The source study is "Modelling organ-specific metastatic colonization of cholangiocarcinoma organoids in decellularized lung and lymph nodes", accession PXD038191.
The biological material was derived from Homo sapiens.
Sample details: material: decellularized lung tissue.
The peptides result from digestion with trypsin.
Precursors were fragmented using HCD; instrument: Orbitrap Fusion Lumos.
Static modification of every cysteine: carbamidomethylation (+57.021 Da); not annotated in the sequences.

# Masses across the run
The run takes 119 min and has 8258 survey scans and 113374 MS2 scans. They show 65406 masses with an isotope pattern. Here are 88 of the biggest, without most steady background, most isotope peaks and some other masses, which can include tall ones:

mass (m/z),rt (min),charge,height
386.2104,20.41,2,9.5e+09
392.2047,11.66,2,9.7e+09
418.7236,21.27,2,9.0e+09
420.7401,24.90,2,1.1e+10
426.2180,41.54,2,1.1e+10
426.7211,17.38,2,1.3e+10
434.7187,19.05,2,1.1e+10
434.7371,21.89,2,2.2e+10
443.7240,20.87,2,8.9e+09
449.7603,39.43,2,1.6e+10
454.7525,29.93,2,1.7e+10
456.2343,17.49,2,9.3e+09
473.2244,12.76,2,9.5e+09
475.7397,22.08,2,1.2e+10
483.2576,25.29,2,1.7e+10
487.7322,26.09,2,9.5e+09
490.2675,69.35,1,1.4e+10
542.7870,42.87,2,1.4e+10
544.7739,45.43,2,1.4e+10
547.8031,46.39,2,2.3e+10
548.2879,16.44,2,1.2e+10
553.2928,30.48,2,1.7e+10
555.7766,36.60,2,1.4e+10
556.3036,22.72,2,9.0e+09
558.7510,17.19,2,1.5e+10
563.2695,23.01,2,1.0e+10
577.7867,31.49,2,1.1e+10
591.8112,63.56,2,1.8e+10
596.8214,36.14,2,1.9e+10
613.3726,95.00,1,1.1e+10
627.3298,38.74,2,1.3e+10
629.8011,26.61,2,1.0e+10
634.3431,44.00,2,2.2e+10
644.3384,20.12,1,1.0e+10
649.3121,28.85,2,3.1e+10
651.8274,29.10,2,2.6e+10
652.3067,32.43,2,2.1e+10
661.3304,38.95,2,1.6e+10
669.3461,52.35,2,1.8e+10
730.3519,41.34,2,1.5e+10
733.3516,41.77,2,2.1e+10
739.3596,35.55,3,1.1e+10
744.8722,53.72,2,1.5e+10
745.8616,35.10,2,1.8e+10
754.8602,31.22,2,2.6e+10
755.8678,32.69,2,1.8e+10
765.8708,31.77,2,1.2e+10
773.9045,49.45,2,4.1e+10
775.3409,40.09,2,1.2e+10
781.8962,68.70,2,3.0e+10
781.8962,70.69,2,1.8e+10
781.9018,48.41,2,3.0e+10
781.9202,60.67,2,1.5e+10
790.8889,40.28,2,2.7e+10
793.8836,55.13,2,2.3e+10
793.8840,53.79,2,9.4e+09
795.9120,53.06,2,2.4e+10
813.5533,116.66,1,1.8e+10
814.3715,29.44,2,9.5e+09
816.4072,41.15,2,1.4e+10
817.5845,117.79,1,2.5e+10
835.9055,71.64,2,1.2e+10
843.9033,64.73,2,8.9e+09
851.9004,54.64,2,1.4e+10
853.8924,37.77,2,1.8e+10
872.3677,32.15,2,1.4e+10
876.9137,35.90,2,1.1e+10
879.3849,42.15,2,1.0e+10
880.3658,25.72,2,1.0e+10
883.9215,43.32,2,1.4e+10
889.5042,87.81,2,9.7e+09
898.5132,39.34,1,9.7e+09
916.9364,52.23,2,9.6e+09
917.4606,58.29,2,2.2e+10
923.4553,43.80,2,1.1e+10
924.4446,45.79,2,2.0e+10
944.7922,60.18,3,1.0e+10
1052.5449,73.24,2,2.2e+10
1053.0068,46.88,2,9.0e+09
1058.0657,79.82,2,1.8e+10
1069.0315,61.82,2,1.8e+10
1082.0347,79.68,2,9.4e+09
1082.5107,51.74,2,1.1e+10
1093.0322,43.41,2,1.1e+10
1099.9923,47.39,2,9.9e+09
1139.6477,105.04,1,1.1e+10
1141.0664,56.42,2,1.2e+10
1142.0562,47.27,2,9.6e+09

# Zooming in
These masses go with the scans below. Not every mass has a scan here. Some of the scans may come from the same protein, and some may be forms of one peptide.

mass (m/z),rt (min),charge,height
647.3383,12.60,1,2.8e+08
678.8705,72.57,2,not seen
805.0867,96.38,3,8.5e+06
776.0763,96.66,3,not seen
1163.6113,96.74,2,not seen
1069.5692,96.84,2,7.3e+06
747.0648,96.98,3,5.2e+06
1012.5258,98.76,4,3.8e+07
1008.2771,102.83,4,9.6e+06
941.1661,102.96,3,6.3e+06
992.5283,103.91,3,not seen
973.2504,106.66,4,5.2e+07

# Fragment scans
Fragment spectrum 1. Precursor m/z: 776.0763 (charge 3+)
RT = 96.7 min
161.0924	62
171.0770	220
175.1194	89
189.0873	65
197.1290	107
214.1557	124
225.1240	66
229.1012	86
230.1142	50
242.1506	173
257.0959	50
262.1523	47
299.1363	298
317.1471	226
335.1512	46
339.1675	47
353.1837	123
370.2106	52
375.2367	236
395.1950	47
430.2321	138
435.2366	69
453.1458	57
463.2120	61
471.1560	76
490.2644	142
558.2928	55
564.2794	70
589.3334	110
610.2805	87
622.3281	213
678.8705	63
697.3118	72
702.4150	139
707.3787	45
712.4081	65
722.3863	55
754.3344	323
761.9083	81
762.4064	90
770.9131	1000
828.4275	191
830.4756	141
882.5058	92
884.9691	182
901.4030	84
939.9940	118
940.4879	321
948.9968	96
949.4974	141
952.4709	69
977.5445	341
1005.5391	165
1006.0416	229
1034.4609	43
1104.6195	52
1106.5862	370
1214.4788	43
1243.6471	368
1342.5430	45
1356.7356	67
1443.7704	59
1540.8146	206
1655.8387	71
Explained peaks: 175.1194 y1 +R; 262.1523 y2 +S; 375.2367 y3 +L; 490.2644 y4 +D; 589.3334 y5 +V; 702.4150 y6 +L; 830.4756 y7 +Q; 977.5445 y8 +F; 1106.5862 y9 +E; 1243.6471 y10 +H; 622.3281 y10++; 1356.7356 y11 +L; 678.8705 y11++; 1443.7704 y12 +S; 722.3863 y12++; 1540.8146 y13 +P; 770.9131 y13++; 1655.8387 y14 +D; 828.4275 y14++; 884.9691 y15++ +I; 948.9968 y16++ +Q; 1005.5391 y17++ +L; 189.0873 b2 +ST; 317.1471 b3 +Q; 430.2321 b4 +L; 558.2928 b5 +Q; 761.9083 y13-H2O++; 762.4064 y13-NH3++; 939.9940 y16-H2O++; 940.4879 y16-NH3++; 171.0770 b2-H2O; 299.1363 b3-H2O; 952.4709 b9-H2O; 161.0924 a2; 214.1557 int QL-CO; 230.1142 int TQ; 242.1506 int QL; 370.2106 int QLQ; 435.2366 int PSLH; 564.2794 int PSLHE; 949.4974 y16++ 13C; 1006.0416 y17++ 13C
ID: STQLQIDPSLHEFQLVDLSR [99%]
Source protein: Basement membrane-specific heparan sulfate proteoglycan core protein (HSPG2, P98160)

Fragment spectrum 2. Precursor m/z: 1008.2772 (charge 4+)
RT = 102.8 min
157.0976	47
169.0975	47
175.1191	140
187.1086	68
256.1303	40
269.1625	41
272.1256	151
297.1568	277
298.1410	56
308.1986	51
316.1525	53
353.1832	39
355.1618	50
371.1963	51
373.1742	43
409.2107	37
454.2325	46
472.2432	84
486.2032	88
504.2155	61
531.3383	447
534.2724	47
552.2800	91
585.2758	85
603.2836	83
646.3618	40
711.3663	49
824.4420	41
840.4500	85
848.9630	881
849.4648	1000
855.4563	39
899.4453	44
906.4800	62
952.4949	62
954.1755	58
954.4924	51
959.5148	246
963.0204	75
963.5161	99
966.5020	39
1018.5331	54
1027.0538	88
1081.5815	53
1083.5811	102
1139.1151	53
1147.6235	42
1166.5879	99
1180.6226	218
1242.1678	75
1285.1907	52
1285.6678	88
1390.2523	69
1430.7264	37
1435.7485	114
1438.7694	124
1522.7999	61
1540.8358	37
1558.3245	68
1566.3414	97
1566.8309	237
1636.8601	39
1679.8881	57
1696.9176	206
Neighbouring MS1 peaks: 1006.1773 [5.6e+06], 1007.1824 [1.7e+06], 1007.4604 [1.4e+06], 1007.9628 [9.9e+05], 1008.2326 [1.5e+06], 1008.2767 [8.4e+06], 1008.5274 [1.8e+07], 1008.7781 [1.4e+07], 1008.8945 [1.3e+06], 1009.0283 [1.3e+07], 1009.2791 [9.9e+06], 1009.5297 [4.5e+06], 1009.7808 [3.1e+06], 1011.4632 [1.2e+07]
Explained peaks: 175.1191 y1 +R; 531.3383 y4 +LSR; 646.3618 y5 +D; 1696.9176 y14; 848.9630 y14++; 906.4800 y15++ +D; 963.0204 y16++ +I; 1027.0538 y17++ +Q; 1083.5811 y18++ +L; 1147.6235 y19++ +Q; 1285.1907 y22++ +SST; 1390.2523 y24++ +PL; 1438.7694 y25++ +P; 959.5148 y25+++; 1566.3414 y28++ +PGT; 157.0976 b2 +GV; 272.1256 b3 +N[Deamidated]; 371.1963 b4 +V; 472.2432 b5 +T; 603.2836 b6 +M; 899.4453 b9 +PAQ; 1679.8881 y14-NH3; 840.4500 y14-NH3++; 954.4924 y16-NH3++; 1018.5331 y17-NH3++; 1139.1151 y19-NH3++; 353.1832 b4-H2O; 454.2325 b5-H2O; 585.2758 b6-H2O; 169.0975 int PA; 256.1303 int PGT; 297.1568 int PAQ; 298.1410 int N[Deamidated]VT-H2O; 308.1986 int PPL; 316.1525 int N[Deamidated]VT; 552.2800 int PAQPGT; 849.4648 y14++ 13C; 963.5161 y16++ 13C; 1566.8309 y28++ 13C
ID: GVN[Deamidated]VTMPAQPGTPPLSSTQLQIDPSLHEFQLVDLSRR [98%]
Source protein: Basement membrane-specific heparan sulfate proteoglycan core protein (HSPG2, P98160)

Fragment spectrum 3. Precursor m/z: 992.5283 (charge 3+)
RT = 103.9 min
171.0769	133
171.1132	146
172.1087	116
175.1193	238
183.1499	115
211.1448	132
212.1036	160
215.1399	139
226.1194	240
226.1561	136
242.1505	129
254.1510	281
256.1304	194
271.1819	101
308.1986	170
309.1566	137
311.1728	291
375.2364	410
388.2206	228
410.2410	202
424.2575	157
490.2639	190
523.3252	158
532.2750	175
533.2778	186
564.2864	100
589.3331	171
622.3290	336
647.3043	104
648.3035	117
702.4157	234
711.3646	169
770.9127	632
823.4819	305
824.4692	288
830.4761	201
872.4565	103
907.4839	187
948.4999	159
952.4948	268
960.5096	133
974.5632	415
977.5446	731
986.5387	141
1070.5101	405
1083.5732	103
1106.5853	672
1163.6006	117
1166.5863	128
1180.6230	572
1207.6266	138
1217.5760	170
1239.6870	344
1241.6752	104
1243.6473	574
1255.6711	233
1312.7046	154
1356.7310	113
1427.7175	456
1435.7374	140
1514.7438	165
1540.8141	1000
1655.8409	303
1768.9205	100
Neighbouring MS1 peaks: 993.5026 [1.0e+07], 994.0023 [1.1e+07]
Relative to scan 1, the neutral mass is about 649.36 Da heavier. The peaks in common include scan 1's y8, y9, y10, y10++, y11, y13, y13++ and y14. Shifted by that mass: scan 1's b5 to 1207.6266 (b12 here).
Explained peaks: 175.1193 y1 +R; 375.2364 y3 +LS; 490.2639 y4 +D; 589.3331 y5 +V; 702.4157 y6 +L; 830.4761 y7 +Q; 977.5446 y8 +F; 1106.5853 y9 +E; 1243.6473 y10 +H; 622.3290 y10++; 1356.7310 y11 +L; 1540.8141 y13 +PS; 770.9127 y13++; 1655.8409 y14 +D; 1768.9205 y15 +I; 1163.6006 y20++; 907.4839 y24+++; 256.1304 b3 +PGT; 1207.6266 b12; 1435.7374 b14 +ID; 960.5096 y8-NH3; 183.1499 int PL-CO; 211.1448 int PL; 242.1505 int QL; 308.1986 int PPL
ID: PGTPPLSSTQLQIDPSLHEFQLVDLSR [99%]
Source protein: Basement membrane-specific heparan sulfate proteoglycan core protein (HSPG2, P98160)

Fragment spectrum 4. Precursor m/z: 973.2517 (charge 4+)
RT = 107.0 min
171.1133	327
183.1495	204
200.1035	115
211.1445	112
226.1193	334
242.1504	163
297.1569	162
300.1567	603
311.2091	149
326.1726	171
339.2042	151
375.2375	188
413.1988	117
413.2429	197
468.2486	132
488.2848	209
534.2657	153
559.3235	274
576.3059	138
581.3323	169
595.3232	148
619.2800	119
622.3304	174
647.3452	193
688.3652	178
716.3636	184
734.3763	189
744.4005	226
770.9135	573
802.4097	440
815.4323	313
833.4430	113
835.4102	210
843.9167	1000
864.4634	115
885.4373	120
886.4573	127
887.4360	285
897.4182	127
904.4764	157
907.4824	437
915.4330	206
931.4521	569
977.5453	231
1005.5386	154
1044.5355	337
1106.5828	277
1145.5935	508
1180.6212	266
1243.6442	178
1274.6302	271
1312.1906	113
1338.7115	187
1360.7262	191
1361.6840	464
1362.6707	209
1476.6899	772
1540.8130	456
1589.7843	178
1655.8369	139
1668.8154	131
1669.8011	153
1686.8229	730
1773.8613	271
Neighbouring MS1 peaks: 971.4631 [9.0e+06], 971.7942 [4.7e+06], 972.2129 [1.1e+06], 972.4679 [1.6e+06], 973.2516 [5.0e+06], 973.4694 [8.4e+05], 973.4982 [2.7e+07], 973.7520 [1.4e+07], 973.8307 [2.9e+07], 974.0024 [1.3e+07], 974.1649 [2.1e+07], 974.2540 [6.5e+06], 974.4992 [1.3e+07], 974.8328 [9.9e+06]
Relative to scan 3, the neutral mass is about 914.41 Da heavier. Shared peaks include scan 3's y8, y9, y10, y10++, y13, y13++, y14 and y24+++.
Explained peaks: 375.2375 y3 +LSR; 977.5453 y8; 1106.5828 y9 +E; 1243.6442 y10 +H; 622.3304 y10++; 1540.8130 y13 +PSL; 770.9135 y13++; 1655.8369 y14 +D; 1005.5386 y17++ +LQI; 1312.1906 y23++; 1360.7262 y24++ +P; 907.4824 y24+++; 619.2800 b6; 915.4330 b9 +PAQ; 1338.7115 y11-H2O; 897.4182 b9-H2O; 887.4360 a9; 297.1569 int PAQ; 326.1726 int IDP; 488.2848 int FQLV
ID: GVN[Deamidated]VTM[Oxidation]PAQPGTPPLSSTQLQIDPSLHEFQLVDLSR [80%]
Source protein: Basement membrane-specific heparan sulfate proteoglycan core protein (HSPG2, P98160), if the peptide is right

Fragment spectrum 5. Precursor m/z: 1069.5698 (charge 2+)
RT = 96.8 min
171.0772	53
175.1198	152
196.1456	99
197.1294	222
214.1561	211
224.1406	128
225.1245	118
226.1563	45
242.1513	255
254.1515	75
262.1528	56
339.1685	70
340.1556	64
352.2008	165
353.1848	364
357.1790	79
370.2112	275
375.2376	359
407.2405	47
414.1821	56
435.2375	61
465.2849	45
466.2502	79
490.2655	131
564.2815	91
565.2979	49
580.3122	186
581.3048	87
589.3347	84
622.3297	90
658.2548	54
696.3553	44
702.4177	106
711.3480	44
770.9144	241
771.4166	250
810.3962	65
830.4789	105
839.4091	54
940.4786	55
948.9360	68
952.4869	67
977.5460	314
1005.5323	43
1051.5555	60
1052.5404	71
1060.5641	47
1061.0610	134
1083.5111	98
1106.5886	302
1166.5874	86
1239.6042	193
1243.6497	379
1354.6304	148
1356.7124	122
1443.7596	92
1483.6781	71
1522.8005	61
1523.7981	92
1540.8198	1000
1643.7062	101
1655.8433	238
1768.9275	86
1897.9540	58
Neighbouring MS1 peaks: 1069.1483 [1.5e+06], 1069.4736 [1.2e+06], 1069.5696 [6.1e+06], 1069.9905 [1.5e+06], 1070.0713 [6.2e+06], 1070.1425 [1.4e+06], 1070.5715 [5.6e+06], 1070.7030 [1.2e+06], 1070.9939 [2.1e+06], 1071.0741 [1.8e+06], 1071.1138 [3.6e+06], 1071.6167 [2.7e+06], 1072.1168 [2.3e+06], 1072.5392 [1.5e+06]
Against scan 1, this peptide measures about 188.08 Da lighter. The peaks in common include that scan's y9, y10, y10++, y12, y13, y13++, y14 and y17++. Shifted by that mass: scan 1's b4 to 242.1513 (b2 here), b5 to 370.2112 (b3 here).
Explained peaks: 175.1198 y1 +R; 262.1528 y2 +S; 375.2376 y3 +L; 490.2655 y4 +D; 589.3347 y5 +V; 702.4177 y6 +L; 830.4789 y7 +Q; 977.5460 y8 +F; 1106.5886 y9 +E; 1243.6497 y10 +H; 622.3297 y10++; 1443.7596 y12 +SL; 1540.8198 y13 +P; 770.9144 y13++; 1655.8433 y14 +D; 1768.9275 y15 +I; 1005.5323 y17++ +LQ; 242.1513 b2 +QL; 370.2112 b3 +Q; 581.3048 b10++; 1522.8005 y13-H2O; 1523.7981 y13-NH3; 940.4786 y16-NH3++; 224.1406 b2-H2O; 225.1245 b2-NH3; 352.2008 b3-H2O; 353.1848 b3-NH3; 465.2849 b4-H2O; 580.3122 b5-H2O; 214.1561 a2; 1060.5641 p-H2O++; 1061.0610 p-NH3++; 357.1790 int QID; 414.1821 int HEF; 435.2375 int PSLH; 564.2815 int PSLHE; 711.3480 int PSLHEF; 771.4166 y13++ 13C
ID: QLQIDPSLHEFQLVDLSR [99%]
Source protein: Basement membrane-specific heparan sulfate proteoglycan core protein (HSPG2, P98160)

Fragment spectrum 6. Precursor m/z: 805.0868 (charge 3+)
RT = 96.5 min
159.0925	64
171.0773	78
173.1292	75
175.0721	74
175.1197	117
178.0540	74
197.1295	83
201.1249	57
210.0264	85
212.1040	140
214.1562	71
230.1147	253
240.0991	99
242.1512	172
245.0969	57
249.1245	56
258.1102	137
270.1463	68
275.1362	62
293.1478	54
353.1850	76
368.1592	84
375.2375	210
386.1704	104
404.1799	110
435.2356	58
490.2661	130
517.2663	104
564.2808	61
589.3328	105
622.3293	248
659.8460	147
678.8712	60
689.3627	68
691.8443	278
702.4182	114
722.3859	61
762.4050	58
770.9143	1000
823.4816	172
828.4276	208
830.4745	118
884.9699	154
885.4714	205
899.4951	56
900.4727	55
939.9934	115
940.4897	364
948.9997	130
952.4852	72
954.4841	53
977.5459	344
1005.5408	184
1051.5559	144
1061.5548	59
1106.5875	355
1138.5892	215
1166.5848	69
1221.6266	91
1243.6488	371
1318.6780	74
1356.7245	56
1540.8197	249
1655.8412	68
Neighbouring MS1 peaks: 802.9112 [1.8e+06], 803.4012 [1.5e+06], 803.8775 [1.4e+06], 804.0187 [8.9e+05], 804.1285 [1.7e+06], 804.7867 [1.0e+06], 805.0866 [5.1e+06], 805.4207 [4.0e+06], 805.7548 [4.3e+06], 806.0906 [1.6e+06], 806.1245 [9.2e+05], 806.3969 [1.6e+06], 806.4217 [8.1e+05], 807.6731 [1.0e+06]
Compared with scan 1, the neutral mass is about 87.03 Da heavier. The peaks in common include scan 1's y12++, y13, y13++, y14, y14++, y15++, y16++ and y17++. Moved by the same mass: scan 1's b3 to 404.1799 (b4 here), b4 to 517.2663 (b5 here).
Explained peaks: 175.1197 y1 +R; 375.2375 y3 +LS; 490.2661 y4 +D; 589.3328 y5 +V; 702.4182 y6 +L; 830.4745 y7 +Q; 977.5459 y8 +F; 1106.5875 y9 +E; 1243.6488 y10 +H; 622.3293 y10++; 1356.7245 y11 +L; 678.8712 y11++; 722.3859 y12++ +S; 1540.8197 y13 +P; 770.9143 y13++; 1655.8412 y14 +D; 828.4276 y14++; 884.9699 y15++ +I; 948.9997 y16++ +Q; 1005.5408 y17++ +L; 175.0721 b2 +SS; 404.1799 b4 +TQ; 517.2663 b5 +L; 762.4050 y13-NH3++; 939.9934 y16-H2O++; 940.4897 y16-NH3++; 258.1102 b3-H2O; 386.1704 b4-H2O; 952.4852 b9-H2O; 173.1292 int SL-CO; 201.1249 int SL; 212.1040 int TQ-H2O; 214.1562 int QL-CO; 230.1147 int TQ; 242.1512 int QL; 435.2356 int PSLH; 564.2808 int PSLHE; 885.4714 y15++ 13C
ID: SSTQLQIDPSLHEFQLVDLSR [99%]
Source protein: Basement membrane-specific heparan sulfate proteoglycan core protein (HSPG2, P98160)

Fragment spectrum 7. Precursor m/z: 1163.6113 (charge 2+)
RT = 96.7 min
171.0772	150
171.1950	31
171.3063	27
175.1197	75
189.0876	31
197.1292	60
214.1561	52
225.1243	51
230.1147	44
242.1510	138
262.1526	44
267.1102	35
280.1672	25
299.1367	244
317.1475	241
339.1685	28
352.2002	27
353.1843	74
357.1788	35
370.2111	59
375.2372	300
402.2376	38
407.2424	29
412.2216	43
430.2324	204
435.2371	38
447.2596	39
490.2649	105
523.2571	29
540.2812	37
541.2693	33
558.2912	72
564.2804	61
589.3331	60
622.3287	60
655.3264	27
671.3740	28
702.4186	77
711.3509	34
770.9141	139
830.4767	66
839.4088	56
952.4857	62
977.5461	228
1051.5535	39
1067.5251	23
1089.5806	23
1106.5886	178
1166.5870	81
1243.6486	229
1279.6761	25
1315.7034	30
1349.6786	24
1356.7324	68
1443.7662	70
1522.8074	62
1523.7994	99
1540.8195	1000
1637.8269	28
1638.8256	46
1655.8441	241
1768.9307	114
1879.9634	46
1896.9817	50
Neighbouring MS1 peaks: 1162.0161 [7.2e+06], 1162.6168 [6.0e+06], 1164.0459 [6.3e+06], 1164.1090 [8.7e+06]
Same neutral mass as scan 1, at another charge and at about the same time. Shared peaks include that scan's y9, y10, y10++, y11, y12, y13, y13++ and y14.
Explained peaks: 175.1197 y1 +R; 262.1526 y2 +S; 375.2372 y3 +L; 490.2649 y4 +D; 589.3331 y5 +V; 702.4186 y6 +L; 830.4767 y7 +Q; 977.5461 y8 +F; 1106.5886 y9 +E; 1243.6486 y10 +H; 622.3287 y10++; 1356.7324 y11 +L; 1443.7662 y12 +S; 1540.8195 y13 +P; 770.9141 y13++; 1655.8441 y14 +D; 1768.9307 y15 +I; 1896.9817 y16 +Q; 189.0876 b2 +ST; 317.1475 b3 +Q; 430.2324 b4 +L; 558.2912 b5 +Q; 671.3740 b6 +I; 1349.6786 b12; 1522.8074 y13-H2O; 1523.7994 y13-NH3; 1637.8269 y14-H2O; 1638.8256 y14-NH3; 1879.9634 y16-NH3; 171.0772 b2-H2O; 299.1367 b3-H2O; 412.2216 b4-H2O; 540.2812 b5-H2O; 541.2693 b5-NH3; 952.4857 b9-H2O; 402.2376 a4; 214.1561 int QL-CO; 230.1147 int TQ; 242.1510 int QL; 267.1102 int HE; 357.1788 int QID; 370.2111 int QLQ; 435.2371 int PSLH; 564.2804 int PSLHE; 711.3509 int PSLHEF
ID: STQLQIDPSLHEFQLVDLSR [99%]
Source protein: Basement membrane-specific heparan sulfate proteoglycan core protein (HSPG2, P98160)

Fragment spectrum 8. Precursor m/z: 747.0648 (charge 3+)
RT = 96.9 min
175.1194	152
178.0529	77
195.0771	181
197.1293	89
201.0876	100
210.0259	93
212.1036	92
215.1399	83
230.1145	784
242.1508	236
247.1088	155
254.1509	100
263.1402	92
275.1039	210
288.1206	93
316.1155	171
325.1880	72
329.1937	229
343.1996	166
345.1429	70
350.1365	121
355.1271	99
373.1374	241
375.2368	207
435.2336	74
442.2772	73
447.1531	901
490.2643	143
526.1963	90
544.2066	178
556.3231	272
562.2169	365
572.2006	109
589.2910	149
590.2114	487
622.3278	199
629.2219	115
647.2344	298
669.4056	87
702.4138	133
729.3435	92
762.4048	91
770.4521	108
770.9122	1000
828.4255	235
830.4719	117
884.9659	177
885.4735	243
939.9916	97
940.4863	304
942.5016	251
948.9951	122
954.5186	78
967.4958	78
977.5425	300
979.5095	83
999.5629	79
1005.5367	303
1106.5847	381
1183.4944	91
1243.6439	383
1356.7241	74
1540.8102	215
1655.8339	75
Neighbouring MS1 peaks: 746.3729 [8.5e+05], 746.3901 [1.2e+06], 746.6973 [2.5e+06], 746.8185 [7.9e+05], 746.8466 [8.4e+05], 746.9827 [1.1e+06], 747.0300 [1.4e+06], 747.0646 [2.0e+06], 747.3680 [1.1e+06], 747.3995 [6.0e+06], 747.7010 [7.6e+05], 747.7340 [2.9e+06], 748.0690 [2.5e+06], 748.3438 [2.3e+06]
Relative to scan 1, this peptide measures about 87.03 Da lighter. Recurring here: scan 1's y11, y13, y13++, y14, y14++, y15++, y16++ and y17++. Moved by the same mass: scan 1's b3 to 230.1145 (b2 here), b4 to 343.1996 (b3 here).
Explained peaks: 175.1194 y1 +R; 375.2368 y3 +LS; 490.2643 y4 +D; 702.4138 y6 +LV; 830.4719 y7 +Q; 977.5425 y8 +F; 1106.5847 y9 +E; 1243.6439 y10 +H; 622.3278 y10++; 1356.7241 y11 +L; 1540.8102 y13 +PS; 770.9122 y13++; 1655.8339 y14 +D; 828.4255 y14++; 884.9659 y15++ +I; 948.9951 y16++ +Q; 1005.5367 y17++ +L; 230.1145 b2 +TQ; 343.1996 b3 +L; 762.4048 y13-NH3++; 939.9916 y16-H2O++; 940.4863 y16-NH3++; 212.1036 b2-H2O; 325.1880 b3-H2O; 979.5095 b9-NH3; 242.1508 int QL; 435.2336 int PSLH; 885.4735 y15++ 13C
ID: TQLQIDPSLHEFQLVDLSR [99%]
Source protein: Basement membrane-specific heparan sulfate proteoglycan core protein (HSPG2, P98160)

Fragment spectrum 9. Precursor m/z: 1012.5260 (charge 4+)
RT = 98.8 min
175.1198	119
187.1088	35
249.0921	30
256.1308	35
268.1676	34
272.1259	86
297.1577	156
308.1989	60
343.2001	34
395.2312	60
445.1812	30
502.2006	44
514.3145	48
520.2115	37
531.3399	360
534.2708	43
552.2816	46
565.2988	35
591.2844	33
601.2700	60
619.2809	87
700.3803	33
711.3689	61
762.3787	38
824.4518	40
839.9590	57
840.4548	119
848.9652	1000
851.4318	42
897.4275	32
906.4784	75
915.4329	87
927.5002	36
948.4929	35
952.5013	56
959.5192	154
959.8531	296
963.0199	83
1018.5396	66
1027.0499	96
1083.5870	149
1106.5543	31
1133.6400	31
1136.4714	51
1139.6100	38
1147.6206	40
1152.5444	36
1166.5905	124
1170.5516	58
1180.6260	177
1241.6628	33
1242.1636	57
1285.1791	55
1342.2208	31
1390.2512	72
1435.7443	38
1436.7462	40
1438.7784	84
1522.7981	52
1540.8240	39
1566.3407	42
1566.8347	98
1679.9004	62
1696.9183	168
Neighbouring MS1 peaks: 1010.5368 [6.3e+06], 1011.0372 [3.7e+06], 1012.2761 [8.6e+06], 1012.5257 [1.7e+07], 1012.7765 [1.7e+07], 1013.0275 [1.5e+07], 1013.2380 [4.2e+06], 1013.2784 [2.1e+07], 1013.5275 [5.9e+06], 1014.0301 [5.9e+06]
Explained peaks: 175.1198 y1 +R; 531.3399 y4 +LSR; 1133.6400 y9; 700.3803 y11++ +HE; 1696.9183 y14 +PSL; 848.9652 y14++; 906.4784 y15++ +D; 963.0199 y16++ +I; 1027.0499 y17++ +Q; 1083.5870 y18++ +L; 1147.6206 y19++ +Q; 1241.6628 y21++ +ST; 1285.1791 y22++ +S; 1390.2512 y24++ +PL; 1438.7784 y25++ +P; 959.5192 y25+++; 1566.3407 y28++ +PGT; 272.1259 b3 +GVN[Deamidated]; 619.2809 b6 +VTM[Oxidation]; 915.4329 b9 +PAQ; 1170.5516 b12 +PGT; 514.3145 y4-NH3; 1679.9004 y14-NH3; 839.9590 y14-H2O++; 840.4548 y14-NH3++; 1018.5396 y17-NH3++; 601.2700 b6-H2O; 851.4318 b9-CH4SO; 1106.5543 b12-CH4SO; 1152.5444 b12-H2O; 591.2844 a6; 249.0921 int TM[Oxidation]; 256.1308 int PGT; 297.1577 int PAQ; 308.1989 int PPL; 343.2001 int TQL; 395.2312 int PPLS; 552.2816 int PAQPGT; 959.8531 y25+++ 13C; 1242.1636 y21++ 13C; 1566.8347 y28++ 13C
ID: GVN[Deamidated]VTM[Oxidation]PAQPGTPPLSSTQLQIDPSLHEFQLVDLSRR at M+1 [90%]
Source protein: Basement membrane-specific heparan sulfate proteoglycan core protein (HSPG2, P98160)

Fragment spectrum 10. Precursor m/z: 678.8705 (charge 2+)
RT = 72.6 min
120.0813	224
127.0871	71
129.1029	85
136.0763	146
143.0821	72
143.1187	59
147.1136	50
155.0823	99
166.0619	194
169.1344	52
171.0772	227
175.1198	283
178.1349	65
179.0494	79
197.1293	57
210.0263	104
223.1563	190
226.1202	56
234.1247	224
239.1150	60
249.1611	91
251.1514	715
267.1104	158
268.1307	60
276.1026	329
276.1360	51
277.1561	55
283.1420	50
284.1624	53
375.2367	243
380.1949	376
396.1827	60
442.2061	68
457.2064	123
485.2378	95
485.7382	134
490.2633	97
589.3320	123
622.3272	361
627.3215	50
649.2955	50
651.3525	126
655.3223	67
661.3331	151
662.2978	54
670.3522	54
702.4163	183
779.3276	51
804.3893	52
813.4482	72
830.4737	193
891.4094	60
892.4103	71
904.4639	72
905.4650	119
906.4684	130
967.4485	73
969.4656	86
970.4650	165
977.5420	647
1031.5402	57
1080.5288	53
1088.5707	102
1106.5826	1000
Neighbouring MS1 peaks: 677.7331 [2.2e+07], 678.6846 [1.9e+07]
Compared with scan 5, the neutral mass is about 781.40 Da lighter. Shared peaks include that scan's y3, y4, y5, y6, y7, y8, y9 and y10++.
Explained peaks: 175.1198 y1 +R; 375.2367 y3 +LS; 490.2633 y4 +D; 589.3320 y5 +V; 702.4163 y6 +L; 830.4737 y7 +Q; 977.5420 y8 +F; 1106.5826 y9 +E; 622.3272 y10++ +H; 251.1514 b2 +LH; 380.1949 b3 +E; 655.3223 b5 +FQ; 813.4482 y7-NH3; 1088.5707 y9-H2O; 223.1563 a2; 670.3522 p-NH3++; 239.1150 int HE-CO; 267.1104 int HE; 276.1360 int FQ; 120.0813 immonium F
ID: LHEFQLVDLSR [99%]
Source protein: Basement membrane-specific heparan sulfate proteoglycan core protein (HSPG2, P98160)

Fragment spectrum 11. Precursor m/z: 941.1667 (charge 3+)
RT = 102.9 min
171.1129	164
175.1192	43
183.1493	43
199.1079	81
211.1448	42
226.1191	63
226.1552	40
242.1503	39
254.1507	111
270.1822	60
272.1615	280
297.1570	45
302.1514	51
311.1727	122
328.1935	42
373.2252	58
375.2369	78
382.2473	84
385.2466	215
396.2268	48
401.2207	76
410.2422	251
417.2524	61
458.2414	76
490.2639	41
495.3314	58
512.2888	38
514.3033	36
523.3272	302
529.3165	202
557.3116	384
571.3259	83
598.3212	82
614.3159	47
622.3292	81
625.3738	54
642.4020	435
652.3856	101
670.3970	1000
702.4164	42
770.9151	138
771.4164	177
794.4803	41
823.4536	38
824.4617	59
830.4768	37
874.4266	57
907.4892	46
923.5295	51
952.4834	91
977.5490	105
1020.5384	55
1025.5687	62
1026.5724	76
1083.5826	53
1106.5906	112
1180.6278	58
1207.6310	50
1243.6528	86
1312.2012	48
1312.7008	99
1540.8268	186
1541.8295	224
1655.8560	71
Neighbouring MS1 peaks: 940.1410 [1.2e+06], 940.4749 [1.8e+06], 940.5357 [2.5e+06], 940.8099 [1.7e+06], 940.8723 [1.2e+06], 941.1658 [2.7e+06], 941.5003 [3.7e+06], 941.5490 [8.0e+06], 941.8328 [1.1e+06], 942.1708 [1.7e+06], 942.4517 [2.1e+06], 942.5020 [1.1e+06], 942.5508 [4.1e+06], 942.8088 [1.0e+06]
Against scan 3, this peptide measures about 154.08 Da lighter. Shared peaks include that scan's y7, y8, y9, y10, y10++, y13, y13++ and y14.
Explained peaks: 175.1192 y1 +R; 375.2369 y3 +LS; 490.2639 y4 +D; 702.4164 y6 +LV; 830.4768 y7 +Q; 977.5490 y8 +F; 1106.5906 y9 +E; 1243.6528 y10 +H; 622.3292 y10++; 1540.8268 y13 +PSL; 770.9151 y13++; 1655.8560 y14 +D; 1312.2012 y23++; 199.1079 b2 +TP; 571.3259 y5-H2O; 907.4892 b9-H2O; 171.1129 a2; 614.3159 int PLSSTQ; 771.4164 y13++ 13C; 1312.7008 y23++ 13C; 1541.8295 y13 13C
ID: TPPLSSTQLQIDPSLHEFQLVDLSR [90%]
Source protein: Basement membrane-specific heparan sulfate proteoglycan core protein (HSPG2, P98160)

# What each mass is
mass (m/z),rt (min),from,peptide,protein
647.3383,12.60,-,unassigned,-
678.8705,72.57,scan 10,LHEFQLVDLSR,HSPG2
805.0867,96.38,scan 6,SSTQLQIDPSLHEFQLVDLSR,HSPG2
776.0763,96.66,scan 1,STQLQIDPSLHEFQLVDLSR,HSPG2
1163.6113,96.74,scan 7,STQLQIDPSLHEFQLVDLSR,HSPG2
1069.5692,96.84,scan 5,QLQIDPSLHEFQLVDLSR,HSPG2
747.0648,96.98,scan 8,TQLQIDPSLHEFQLVDLSR,HSPG2
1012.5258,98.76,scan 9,GVN[Deamidated]VTM[Oxidation]PAQPGTPPLSSTQLQIDPSLHEFQLVDLSRR at M+1,HSPG2
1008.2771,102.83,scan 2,GVN[Deamidated]VTMPAQPGTPPLSSTQLQIDPSLHEFQLVDLSRR,HSPG2
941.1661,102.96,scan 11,TPPLSSTQLQIDPSLHEFQLVDLSR,HSPG2
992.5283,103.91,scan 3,PGTPPLSSTQLQIDPSLHEFQLVDLSR,HSPG2
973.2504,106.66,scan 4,GVN[Deamidated]VTM[Oxidation]PAQPGTPPLSSTQLQIDPSLHEFQLVDLSR (uncertain),"HSPG2, if the peptide is right"

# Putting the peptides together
- Scans 1, 2, 3, 5, 6, 7, 8, 9, 10 and 11: 8 peptides of Basement membrane-specific heparan sulfate proteoglycan core protein (HSPG2, P98160). These scans cover residues 552-588 of its 4391 residues. Scan 4 may belong here too.